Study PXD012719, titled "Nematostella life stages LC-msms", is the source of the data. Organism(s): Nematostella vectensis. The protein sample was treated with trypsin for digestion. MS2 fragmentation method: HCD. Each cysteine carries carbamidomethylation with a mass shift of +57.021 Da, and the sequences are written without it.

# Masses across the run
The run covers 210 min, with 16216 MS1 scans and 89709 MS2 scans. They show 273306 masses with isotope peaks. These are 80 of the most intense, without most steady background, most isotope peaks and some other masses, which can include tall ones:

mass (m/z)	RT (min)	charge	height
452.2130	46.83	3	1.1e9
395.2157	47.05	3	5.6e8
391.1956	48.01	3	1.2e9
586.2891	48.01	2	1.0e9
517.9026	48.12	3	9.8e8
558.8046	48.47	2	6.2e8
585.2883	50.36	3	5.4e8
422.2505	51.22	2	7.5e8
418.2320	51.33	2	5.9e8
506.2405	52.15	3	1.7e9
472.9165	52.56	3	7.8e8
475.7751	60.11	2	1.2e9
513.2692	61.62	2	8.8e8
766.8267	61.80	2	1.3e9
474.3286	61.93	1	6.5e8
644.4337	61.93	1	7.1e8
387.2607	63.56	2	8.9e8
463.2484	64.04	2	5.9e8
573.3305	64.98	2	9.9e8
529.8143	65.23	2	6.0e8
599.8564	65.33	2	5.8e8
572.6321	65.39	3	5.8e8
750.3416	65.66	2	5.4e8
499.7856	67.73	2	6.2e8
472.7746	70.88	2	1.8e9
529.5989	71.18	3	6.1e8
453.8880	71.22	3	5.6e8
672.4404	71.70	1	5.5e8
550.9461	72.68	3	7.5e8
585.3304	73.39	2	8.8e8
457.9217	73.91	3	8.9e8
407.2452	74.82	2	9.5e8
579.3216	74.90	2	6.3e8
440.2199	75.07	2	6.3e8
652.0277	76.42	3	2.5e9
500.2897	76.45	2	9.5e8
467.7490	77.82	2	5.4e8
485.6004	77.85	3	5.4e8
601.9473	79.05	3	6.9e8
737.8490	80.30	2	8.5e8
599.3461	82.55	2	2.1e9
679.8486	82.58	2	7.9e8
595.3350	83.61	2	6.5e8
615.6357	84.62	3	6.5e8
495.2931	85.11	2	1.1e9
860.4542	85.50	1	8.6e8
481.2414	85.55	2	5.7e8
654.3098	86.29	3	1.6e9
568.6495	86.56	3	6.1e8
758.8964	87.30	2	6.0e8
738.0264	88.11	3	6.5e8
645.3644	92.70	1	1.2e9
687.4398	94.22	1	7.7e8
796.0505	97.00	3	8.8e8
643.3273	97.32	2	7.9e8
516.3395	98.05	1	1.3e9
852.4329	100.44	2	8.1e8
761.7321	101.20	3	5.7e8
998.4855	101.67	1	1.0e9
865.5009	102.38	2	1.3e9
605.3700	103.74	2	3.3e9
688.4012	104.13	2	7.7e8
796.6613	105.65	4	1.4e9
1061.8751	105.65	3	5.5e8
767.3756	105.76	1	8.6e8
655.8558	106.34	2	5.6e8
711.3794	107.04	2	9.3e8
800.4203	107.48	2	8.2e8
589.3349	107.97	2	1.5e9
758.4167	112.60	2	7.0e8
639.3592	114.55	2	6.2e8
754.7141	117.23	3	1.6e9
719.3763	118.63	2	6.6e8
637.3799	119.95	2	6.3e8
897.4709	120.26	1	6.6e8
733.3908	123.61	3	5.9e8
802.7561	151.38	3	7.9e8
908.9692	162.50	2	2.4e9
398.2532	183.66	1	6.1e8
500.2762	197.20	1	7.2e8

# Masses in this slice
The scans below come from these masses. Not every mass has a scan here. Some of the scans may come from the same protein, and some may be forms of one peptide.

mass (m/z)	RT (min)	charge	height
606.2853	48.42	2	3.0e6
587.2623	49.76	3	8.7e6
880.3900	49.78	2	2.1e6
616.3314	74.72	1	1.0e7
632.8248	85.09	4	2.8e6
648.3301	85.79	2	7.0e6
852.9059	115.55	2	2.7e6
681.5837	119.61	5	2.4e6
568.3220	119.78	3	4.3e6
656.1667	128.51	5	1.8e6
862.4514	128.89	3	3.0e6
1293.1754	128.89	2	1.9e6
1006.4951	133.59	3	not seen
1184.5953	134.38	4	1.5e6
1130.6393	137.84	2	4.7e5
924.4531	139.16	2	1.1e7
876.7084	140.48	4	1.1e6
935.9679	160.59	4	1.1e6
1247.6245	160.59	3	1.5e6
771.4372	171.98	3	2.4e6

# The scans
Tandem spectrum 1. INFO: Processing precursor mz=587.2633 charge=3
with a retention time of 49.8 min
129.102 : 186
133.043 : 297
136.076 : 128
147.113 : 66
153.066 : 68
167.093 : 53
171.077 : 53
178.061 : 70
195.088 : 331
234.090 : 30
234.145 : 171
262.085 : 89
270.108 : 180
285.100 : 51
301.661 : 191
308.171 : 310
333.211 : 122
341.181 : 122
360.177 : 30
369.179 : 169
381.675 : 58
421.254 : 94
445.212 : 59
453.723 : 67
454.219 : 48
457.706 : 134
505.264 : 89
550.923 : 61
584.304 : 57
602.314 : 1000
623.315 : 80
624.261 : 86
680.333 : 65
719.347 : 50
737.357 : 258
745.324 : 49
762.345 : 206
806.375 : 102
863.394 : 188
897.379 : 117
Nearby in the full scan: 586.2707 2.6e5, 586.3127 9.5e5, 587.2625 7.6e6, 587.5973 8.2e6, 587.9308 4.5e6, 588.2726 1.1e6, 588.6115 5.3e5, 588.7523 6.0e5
ID: GHIISDGGCTCPGDVSK (very strong, 99%)
Assigned peaks: 147.11 y_1, 234.15 y_2, 333.21 y_3, 505.26 y_5, 602.31 y_6, 301.66 y_6(2+), 762.35 y_7, 381.68 y_7(2+), 863.39 y_8, 195.09 b_2, 308.17 b_3, 421.25 b_4, 623.32 b_6, 680.33 b_7, 737.36 b_8, 369.18 b_8(2+), 897.38 b_9, 129.10 y_1-H2O, 584.30 y_6-H2O, 745.32 y_7-NH3, 719.35 b_8-H2O, 360.18 b_8-H2O(2+), 167.09 a_2, 234.09 int(CT-CO), 262.09 int(CT), 270.11 int(PGD), 133.04 immonium C(cam)

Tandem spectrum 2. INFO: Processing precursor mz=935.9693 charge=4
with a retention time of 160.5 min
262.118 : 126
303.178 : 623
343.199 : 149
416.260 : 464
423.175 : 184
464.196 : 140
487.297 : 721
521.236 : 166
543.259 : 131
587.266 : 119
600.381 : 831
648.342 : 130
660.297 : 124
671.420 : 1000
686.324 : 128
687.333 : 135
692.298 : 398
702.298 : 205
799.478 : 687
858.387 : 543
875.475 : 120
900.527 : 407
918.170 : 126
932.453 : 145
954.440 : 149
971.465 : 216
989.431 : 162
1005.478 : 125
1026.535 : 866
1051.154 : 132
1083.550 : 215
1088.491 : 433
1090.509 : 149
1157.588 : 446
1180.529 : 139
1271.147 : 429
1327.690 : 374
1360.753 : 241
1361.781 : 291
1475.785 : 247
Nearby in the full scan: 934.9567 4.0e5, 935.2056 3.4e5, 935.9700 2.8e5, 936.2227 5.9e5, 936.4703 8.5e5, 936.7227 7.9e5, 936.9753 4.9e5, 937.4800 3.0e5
ID: MVPIMNMDGVLGGLFNPGDGHIDPYSLTQALAIGAR (strong, 90%)
Assigned peaks: 303.18 y_3, 416.26 y_4, 487.30 y_5, 600.38 y_6, 671.42 y_7, 799.48 y_8, 900.53 y_9, 1360.75 y_13, 1475.79 y_14, 1026.54 y_20(2+), 1083.55 y_21(2+), 989.43 b_9, 1088.49 b_10, 262.12 int(FN), 343.20 int(LTQ), 587.27 int(PIMNM), 702.30 int(PIMNMD)

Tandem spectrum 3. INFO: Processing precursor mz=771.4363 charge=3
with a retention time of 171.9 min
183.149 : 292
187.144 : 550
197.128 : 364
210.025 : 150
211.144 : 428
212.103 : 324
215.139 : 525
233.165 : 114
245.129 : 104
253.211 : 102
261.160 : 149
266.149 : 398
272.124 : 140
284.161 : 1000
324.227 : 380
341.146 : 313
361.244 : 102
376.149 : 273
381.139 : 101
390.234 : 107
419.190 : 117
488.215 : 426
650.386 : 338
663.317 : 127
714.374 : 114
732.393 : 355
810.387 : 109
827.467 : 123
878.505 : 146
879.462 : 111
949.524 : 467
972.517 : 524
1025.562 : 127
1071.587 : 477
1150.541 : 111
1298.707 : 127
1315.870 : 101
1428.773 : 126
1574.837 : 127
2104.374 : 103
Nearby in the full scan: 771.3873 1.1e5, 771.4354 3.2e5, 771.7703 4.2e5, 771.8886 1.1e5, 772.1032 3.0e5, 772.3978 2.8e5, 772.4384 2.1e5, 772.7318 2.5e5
ID: ITSLPLLFENIVMETLHTLK (strong, 90%)
Assigned peaks: 361.24 y_3, 972.52 y_8, 1071.59 y_9, 1298.71 y_11, 714.37 y_12(2+), 1574.84 y_13, 949.52 y_16(2+), 215.14 b_2, 197.13 b_2-H2O, 284.16 b_3-H2O, 187.14 a_2, 183.15 int(LP-CO), 211.14 int(LP), 233.17 int(LF-CO), 261.16 int(LF), 324.23 int(LPL)

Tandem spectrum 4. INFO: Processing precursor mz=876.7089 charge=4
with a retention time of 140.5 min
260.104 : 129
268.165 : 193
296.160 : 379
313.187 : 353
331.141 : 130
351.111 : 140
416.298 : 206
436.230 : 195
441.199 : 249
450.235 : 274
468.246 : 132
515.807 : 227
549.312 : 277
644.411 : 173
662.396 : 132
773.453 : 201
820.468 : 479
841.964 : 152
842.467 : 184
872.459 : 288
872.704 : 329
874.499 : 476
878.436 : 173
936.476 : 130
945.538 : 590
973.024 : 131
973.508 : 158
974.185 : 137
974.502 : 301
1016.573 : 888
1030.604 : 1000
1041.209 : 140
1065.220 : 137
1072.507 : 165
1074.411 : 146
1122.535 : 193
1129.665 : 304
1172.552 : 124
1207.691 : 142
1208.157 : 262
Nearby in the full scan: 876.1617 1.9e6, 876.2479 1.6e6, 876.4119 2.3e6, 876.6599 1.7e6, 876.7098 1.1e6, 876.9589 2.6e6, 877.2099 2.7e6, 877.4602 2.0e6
ID: QALATVNDYNPLMKDFPLDDLLAATELDKIR (strong, 90%)
Assigned peaks: 416.30 y_3, 644.41 y_5, 773.45 y_6, 874.50 y_7, 945.54 y_8, 1016.57 y_9, 1129.67 y_10, 841.96 y_15(2+), 973.02 y_17(2+), 313.19 b_3, 296.16 b_3-NH3, 468.25 b_5-NH3, 1072.51 b_10-H2O, 1122.54 b_20-H2O(2+), 872.46 p-NH3(4+), 441.20 int(PLDD), 842.47 y_15(2+) iso1, 872.70 p-NH3(4+) iso1

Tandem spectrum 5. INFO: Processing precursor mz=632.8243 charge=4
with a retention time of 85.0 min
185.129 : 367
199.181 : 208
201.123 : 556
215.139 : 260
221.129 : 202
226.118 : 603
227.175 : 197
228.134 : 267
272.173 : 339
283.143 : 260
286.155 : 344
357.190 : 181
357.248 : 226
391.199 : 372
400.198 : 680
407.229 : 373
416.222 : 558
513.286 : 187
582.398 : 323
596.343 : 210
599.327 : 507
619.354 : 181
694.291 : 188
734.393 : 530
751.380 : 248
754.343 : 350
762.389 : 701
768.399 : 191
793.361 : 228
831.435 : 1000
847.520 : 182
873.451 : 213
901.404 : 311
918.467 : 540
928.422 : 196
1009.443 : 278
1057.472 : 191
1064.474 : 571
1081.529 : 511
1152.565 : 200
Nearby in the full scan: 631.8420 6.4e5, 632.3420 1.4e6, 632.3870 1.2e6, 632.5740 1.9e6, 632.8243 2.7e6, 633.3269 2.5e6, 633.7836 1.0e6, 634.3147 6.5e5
ID: RQTGVGYPQISAVLECGDAAHGLK isolated at M+1 (strong, 90%)
Assigned peaks: 768.40 y_8, 928.42 y_9, 1057.47 y_10, 599.33 b_6, 762.39 b_7, 751.38 y_8-NH3, 734.39 a_7

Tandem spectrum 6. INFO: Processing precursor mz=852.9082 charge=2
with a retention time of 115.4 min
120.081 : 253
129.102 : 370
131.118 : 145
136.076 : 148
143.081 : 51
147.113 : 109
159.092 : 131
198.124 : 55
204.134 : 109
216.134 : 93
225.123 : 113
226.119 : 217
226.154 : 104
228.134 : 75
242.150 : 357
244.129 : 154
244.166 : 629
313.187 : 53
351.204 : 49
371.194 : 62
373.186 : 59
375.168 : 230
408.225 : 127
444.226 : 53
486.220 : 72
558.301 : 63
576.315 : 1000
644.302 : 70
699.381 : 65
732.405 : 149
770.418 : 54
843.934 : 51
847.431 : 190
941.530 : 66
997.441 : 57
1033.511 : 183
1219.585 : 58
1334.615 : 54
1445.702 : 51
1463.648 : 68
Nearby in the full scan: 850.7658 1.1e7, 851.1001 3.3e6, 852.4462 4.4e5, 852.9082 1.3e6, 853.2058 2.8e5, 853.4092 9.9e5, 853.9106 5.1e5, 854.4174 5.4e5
ID: LQEDWWDGVPAGFGK (very strong, 99%)
Assigned peaks: 147.11 y_1, 204.13 y_2, 351.20 y_3, 408.23 y_4, 576.32 y_6, 732.41 y_8, 847.43 y_9, 1033.51 y_10, 1219.59 y_11, 1334.62 y_12, 1463.65 y_13, 242.15 b_2, 371.19 b_3, 486.22 b_4, 129.10 y_1-H2O, 225.12 b_2-NH3, 226.12 int(PAG), 373.19 int(PAGF), 120.08 immonium F, 159.09 immonium W

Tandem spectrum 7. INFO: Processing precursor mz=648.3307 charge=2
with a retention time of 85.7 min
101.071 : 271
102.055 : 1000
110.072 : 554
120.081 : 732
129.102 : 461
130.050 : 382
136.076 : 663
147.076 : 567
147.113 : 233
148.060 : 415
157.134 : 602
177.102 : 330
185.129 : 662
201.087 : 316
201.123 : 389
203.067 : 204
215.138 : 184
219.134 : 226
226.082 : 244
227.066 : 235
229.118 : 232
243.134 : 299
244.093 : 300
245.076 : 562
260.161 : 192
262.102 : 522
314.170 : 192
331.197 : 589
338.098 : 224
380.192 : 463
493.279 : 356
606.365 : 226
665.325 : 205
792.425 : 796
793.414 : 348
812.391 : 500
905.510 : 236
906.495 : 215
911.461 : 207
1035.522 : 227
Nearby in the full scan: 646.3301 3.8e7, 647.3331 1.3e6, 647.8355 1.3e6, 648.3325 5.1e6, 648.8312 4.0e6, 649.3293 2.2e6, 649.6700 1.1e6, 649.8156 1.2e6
ID: LAEAVFNFQEK (strong, 90%)
Assigned peaks: 147.11 y_1, 665.33 y_5, 812.39 y_6, 911.46 y_7, 185.13 b_2, 314.17 b_3, 129.10 y_1-H2O, 157.13 a_2, 101.07 immonium Q, 102.06 immonium E, 120.08 immonium F
Apparently also in the isolation window: LEHILADIENE [z=2] - 148.06 y_1, 243.13 b_2, 262.10 y_2, 380.19 b_3, 493.28 b_4, 606.37 b_5, 792.43 b_7, 905.51 b_8

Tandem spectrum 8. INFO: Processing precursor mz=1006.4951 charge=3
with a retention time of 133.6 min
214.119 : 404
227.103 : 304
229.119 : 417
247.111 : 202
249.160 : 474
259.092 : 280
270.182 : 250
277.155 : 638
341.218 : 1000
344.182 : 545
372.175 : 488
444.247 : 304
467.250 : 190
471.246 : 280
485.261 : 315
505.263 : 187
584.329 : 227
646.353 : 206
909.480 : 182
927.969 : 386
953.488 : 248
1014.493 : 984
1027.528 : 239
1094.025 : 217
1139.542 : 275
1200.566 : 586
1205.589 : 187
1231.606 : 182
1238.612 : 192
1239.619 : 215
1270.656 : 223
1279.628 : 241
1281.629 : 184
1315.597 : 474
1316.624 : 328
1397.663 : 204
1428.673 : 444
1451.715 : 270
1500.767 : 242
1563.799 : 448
ID: YLVELDVTDDPAWTCLVNQHTWLTK (strong, 90%)
Assigned peaks: 1027.53 y_8, 1500.77 y_12, 927.97 y_15(2+), 1200.57 y_20(2+), 277.16 b_2, 505.26 b_4, 249.16 a_2

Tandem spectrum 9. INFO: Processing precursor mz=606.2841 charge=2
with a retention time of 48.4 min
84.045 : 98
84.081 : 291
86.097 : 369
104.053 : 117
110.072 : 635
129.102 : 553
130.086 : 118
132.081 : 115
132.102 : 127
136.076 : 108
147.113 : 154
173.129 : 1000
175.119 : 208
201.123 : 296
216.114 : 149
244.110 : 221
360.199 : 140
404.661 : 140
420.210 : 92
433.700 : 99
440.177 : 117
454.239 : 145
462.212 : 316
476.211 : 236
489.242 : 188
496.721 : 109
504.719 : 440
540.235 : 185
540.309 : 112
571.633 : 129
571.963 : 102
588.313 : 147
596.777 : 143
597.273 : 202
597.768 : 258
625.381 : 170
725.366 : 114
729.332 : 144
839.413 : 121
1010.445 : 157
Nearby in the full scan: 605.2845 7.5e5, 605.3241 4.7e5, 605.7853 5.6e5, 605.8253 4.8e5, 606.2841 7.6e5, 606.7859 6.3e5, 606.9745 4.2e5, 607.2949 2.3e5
ID: GWENHVEGQR (very strong, 99%)
Assigned peaks: 175.12 y_1, 360.20 y_3, 489.24 y_4, 588.31 y_5, 725.37 y_6, 839.41 y_7, 420.21 y_7(2+), 244.11 b_2, 216.11 a_2, 597.27 p-H2O(2+), 597.77 p-NH3(2+), 84.05 immonium E-H2O, 110.07 immonium H

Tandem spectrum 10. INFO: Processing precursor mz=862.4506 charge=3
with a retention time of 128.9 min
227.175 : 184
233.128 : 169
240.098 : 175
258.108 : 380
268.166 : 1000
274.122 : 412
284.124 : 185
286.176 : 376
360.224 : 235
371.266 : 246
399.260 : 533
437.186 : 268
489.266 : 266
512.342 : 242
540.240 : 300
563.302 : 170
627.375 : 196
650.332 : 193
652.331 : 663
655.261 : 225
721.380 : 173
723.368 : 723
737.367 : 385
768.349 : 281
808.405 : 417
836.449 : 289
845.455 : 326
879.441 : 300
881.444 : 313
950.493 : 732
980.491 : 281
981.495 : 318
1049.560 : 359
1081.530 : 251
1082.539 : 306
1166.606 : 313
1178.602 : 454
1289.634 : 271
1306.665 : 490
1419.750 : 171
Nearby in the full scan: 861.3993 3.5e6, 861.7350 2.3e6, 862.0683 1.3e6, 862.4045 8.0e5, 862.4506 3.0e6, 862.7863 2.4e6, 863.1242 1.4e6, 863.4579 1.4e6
ID: ATLLLDPADANAIQEVNLAYENVK (very strong, 99%)
Assigned peaks: 360.22 y_3, 489.27 y_4, 652.33 y_5, 723.37 y_6, 836.45 y_7, 950.49 y_8, 1049.56 y_9, 1178.60 y_10, 1306.67 y_11, 1419.75 y_12, 286.18 b_3, 399.26 b_4, 512.34 b_5, 627.38 b_6, 1166.61 b_12, 1289.63 y_11-NH3, 268.17 b_3-H2O, 371.27 a_4, 227.18 int(LL), 240.10 int(QE-H2O), 258.11 int(QE), 284.12 int(DPA), 540.24 int(PADANA)

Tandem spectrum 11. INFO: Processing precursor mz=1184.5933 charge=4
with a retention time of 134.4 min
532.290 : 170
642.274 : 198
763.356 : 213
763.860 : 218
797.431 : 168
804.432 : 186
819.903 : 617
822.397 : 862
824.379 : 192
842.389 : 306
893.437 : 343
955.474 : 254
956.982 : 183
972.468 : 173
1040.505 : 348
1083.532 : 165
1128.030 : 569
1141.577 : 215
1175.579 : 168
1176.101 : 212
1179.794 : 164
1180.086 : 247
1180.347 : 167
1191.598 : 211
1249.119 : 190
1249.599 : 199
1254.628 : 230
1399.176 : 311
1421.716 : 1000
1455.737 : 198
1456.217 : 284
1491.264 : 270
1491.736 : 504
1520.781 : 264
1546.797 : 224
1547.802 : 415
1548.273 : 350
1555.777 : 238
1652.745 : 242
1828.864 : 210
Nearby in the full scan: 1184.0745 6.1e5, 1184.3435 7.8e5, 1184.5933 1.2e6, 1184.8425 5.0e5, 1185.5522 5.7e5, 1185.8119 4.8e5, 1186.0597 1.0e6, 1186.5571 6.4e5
ID: unassigned

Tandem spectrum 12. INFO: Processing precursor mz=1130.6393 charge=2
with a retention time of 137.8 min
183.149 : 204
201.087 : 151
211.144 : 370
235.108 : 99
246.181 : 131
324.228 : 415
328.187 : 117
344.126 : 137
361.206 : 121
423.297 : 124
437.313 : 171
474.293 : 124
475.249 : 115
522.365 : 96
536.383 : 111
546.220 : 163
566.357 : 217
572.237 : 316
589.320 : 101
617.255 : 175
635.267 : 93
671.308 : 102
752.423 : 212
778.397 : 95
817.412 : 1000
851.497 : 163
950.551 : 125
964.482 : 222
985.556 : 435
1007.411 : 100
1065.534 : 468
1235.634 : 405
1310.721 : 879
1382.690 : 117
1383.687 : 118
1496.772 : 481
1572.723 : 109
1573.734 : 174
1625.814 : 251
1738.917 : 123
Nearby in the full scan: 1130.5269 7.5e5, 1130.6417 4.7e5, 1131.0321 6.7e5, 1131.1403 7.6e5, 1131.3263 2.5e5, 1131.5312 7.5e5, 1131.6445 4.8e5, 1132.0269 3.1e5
ID: VVPLLLEGEPEVPLELDSALK (strong, 90%)
Assigned peaks: 985.56 y_9, 1310.72 y_12, 1496.77 y_14, 1625.81 y_15, 1738.92 y_16, 522.37 b_5, 950.55 b_9, 324.23 int(PLL), 423.30 int(VPLL), 437.31 int(PLLL), 566.36 int(PLLLE)

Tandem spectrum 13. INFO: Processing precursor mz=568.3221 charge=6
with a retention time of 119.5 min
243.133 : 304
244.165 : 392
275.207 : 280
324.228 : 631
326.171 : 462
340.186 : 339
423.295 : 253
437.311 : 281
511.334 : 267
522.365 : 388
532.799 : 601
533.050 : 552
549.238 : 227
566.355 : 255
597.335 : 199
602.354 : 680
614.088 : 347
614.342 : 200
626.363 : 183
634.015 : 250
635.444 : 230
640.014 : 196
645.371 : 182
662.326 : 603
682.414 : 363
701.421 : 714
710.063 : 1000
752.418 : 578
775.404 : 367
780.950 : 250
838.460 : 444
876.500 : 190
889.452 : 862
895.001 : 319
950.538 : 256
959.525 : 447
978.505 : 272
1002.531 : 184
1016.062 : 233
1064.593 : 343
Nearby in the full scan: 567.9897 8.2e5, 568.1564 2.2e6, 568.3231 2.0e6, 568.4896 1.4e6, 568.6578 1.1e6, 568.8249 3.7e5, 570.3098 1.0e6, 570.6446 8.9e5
ID: VVPLLLEGEPEVPLELDSALKDAVHLDHVKK isolated at M+2 (strong, 90%)
Assigned peaks: 275.21 y_2, 511.33 y_4, 626.36 y_5, 876.50 y_7, 645.37 y_11(2+), 780.95 y_14(2+), 838.46 y_15(2+), 895.00 y_16(2+), 959.53 y_17(2+), 640.01 y_17(3+), 1016.06 y_18(2+), 1064.59 y_19(2+), 710.06 y_19(3+), 522.37 b_5, 635.44 b_6, 950.54 b_9, 324.23 int(PLL), 326.17 int(PEV), 340.19 int(PLE), 423.30 int(VPLL), 437.31 int(PLLL), 566.36 int(PLLLE)

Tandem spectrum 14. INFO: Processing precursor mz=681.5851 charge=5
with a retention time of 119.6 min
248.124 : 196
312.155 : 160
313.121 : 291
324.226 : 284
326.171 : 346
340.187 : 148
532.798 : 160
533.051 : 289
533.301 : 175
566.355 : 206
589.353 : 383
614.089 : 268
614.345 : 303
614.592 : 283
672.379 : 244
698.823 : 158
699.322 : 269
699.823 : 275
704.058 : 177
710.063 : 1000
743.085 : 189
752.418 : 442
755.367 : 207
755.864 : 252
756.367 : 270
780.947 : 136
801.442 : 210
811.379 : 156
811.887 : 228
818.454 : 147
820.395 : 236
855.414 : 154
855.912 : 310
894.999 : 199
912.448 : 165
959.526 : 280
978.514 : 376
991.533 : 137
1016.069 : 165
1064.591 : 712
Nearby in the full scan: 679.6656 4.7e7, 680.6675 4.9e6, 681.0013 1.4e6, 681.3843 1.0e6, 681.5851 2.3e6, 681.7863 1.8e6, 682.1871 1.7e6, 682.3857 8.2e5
ID: VVPLLLEGEPEVPLELDSALKDAVHLDHVKK isolated at M+1 (weak, 60%)
Assigned peaks: 780.95 y_14(2+), 895.00 y_16(2+), 959.53 y_17(2+), 1016.07 y_18(2+), 1064.59 y_19(2+), 710.06 y_19(3+), 743.09 y_20(3+), 818.45 y_22(3+), 324.23 int(PLL), 326.17 int(PEV), 340.19 int(PLE), 566.36 int(PLLLE)

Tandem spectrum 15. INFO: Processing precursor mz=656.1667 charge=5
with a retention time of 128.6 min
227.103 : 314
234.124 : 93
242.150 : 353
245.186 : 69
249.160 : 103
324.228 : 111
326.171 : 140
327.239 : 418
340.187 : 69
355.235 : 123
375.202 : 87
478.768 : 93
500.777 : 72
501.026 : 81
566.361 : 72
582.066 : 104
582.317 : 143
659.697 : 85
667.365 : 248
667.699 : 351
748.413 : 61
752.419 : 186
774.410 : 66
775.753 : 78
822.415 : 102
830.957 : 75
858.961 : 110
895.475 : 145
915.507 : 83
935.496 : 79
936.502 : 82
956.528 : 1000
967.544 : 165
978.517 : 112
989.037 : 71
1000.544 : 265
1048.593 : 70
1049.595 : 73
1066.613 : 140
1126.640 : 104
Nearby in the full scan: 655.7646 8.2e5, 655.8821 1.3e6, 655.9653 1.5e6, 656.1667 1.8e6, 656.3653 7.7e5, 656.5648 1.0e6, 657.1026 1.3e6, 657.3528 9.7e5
ID: VVPLLLEGEPEVPLELDSALKDAVHLDHVK isolated at M+2 (weak, 60%)
Assigned peaks: 748.41 y_6, 774.41 y_14(2+), 830.96 y_15(2+), 895.48 y_16(2+), 1000.54 y_18(2+), 667.37 y_18(3+), 775.75 y_21(3+), 667.70 y_18(3+) iso1

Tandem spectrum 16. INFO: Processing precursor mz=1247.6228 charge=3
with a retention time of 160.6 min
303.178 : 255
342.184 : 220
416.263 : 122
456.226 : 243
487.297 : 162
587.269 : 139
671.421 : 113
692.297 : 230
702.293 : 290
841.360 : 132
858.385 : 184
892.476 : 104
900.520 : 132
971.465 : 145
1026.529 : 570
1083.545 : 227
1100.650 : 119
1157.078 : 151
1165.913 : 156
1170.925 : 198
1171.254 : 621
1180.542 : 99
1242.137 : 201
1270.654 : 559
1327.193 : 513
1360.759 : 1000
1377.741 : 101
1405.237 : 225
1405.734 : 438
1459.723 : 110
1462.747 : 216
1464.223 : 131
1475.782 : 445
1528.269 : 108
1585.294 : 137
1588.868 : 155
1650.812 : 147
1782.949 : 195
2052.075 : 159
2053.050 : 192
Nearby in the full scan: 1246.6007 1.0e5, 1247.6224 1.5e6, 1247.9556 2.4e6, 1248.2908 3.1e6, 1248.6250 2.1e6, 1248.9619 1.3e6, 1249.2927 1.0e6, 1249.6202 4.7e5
The same neutral mass as scan 2, in a different charge state and at about the same time. Recurring here: that scan's y_4, y_5, y_7, y_9, y_13, y_14, y_20(2+) and y_21(2+).
ID: MVPIMNMDGVLGGLFNPGDGHIDPYSLTQALAIGAR (very strong, 99%)
Assigned peaks: 303.18 y_3, 416.26 y_4, 487.30 y_5, 671.42 y_7, 900.52 y_9, 1100.65 y_11, 1360.76 y_13, 1475.78 y_14, 1588.87 y_15, 1782.95 y_17, 1026.53 y_20(2+), 1083.55 y_21(2+), 1157.08 y_22(2+), 1242.14 y_24(2+), 1270.65 y_25(2+), 1327.19 y_26(2+), 1405.24 y_28(2+), 1462.75 y_29(2+), 1528.27 y_30(2+), 1585.29 y_31(2+), 1650.81 y_32(2+), 1170.93 y_34(3+), 342.18 int(PIM), 456.23 int(PIMN), 587.27 int(PIMNM), 702.29 int(PIMNMD), 1171.25 y_34(3+) iso1, 1405.73 y_28(2+) iso1

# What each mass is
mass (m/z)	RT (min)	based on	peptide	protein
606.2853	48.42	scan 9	GWENHVEGQR	Dynein heavy chain, cytoplasmic (A7RXA1)
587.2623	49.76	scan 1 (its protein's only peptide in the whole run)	GHIISDGGCTCPGDVSK	GMP reductase (A7SWU4) (rests on one peptide)
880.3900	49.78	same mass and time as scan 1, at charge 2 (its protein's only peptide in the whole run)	GHIISDGGCTCPGDVSK	GMP reductase (A7SWU4) (rests on one peptide)
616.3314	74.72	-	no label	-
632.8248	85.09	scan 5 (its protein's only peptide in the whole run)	RQTGVGYPQISAVLECGDAAHGLK isolated at M+1	GMP reductase (A7SWU4) (rests on one peptide)
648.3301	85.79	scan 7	LAEAVFNFQEK	Dynein heavy chain, cytoplasmic (A7RXA1)
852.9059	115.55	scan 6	LQEDWWDGVPAGFGK	Dimethylglycine dehydrogenase, mitochondrial (A7S7H8)
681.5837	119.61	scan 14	VVPLLLEGEPEVPLELDSALKDAVHLDHVKK isolated at M+1 (uncertain)	Dynein heavy chain, cytoplasmic (A7RXA1), if the peptide is right
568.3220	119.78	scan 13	VVPLLLEGEPEVPLELDSALKDAVHLDHVKK isolated at M+2	Dynein heavy chain, cytoplasmic (A7RXA1)
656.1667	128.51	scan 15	VVPLLLEGEPEVPLELDSALKDAVHLDHVK isolated at M+2 (uncertain)	Dynein heavy chain, cytoplasmic (A7RXA1), if the peptide is right
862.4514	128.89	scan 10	ATLLLDPADANAIQEVNLAYENVK	Dynein heavy chain, cytoplasmic (A7RXA1)
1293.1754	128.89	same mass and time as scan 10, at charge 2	ATLLLDPADANAIQEVNLAYENVK	Dynein heavy chain, cytoplasmic (A7RXA1)
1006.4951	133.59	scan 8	YLVELDVTDDPAWTCLVNQHTWLTK	Exocyst complex component 2 (A7SUT6)
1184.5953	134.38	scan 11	no label	-
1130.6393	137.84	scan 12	VVPLLLEGEPEVPLELDSALK	Dynein heavy chain, cytoplasmic (A7RXA1)
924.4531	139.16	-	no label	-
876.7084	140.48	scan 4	QALATVNDYNPLMKDFPLDDLLAATELDKIR	Dynein heavy chain, cytoplasmic (A7RXA1)
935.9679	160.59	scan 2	MVPIMNMDGVLGGLFNPGDGHIDPYSLTQALAIGAR	Dimethylglycine dehydrogenase, mitochondrial (A7S7H8)
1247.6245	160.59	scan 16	MVPIMNMDGVLGGLFNPGDGHIDPYSLTQALAIGAR	Dimethylglycine dehydrogenase, mitochondrial (A7S7H8)
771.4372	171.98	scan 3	ITSLPLLFENIVMETLHTLK	Exocyst complex component 2 (A7SUT6)

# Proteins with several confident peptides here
- Scans 1 and 5: 2 peptides of GMP reductase (NEMVEDRAFT_v1g227565, A7SWU4). These scans cover residues 192-232 of its 287 residues.
- Scans 2, 6 and 16: 2 peptides of Dimethylglycine dehydrogenase, mitochondrial (NEMVEDRAFT_v1g243380, A7S7H8). These scans cover residues 175-210 and 323-337 of its 873 residues.
- Scans 3 and 8: 2 peptides of Exocyst complex component 2 (NEMVEDRAFT_v1g247537, A7SUT6). These scans cover residues 222-246 and 493-512 of its 801 residues.
- Scans 4, 7, 9, 10, 12 and 13: 6 peptides of Dynein heavy chain, cytoplasmic (NEMVEDRAFT_v1g241316, A7RXA1). These scans cover residues 29-59, 326-356, 514-537, 678-687 and 843-853 of its 4655 residues. Scans 14 and 15 may belong here too.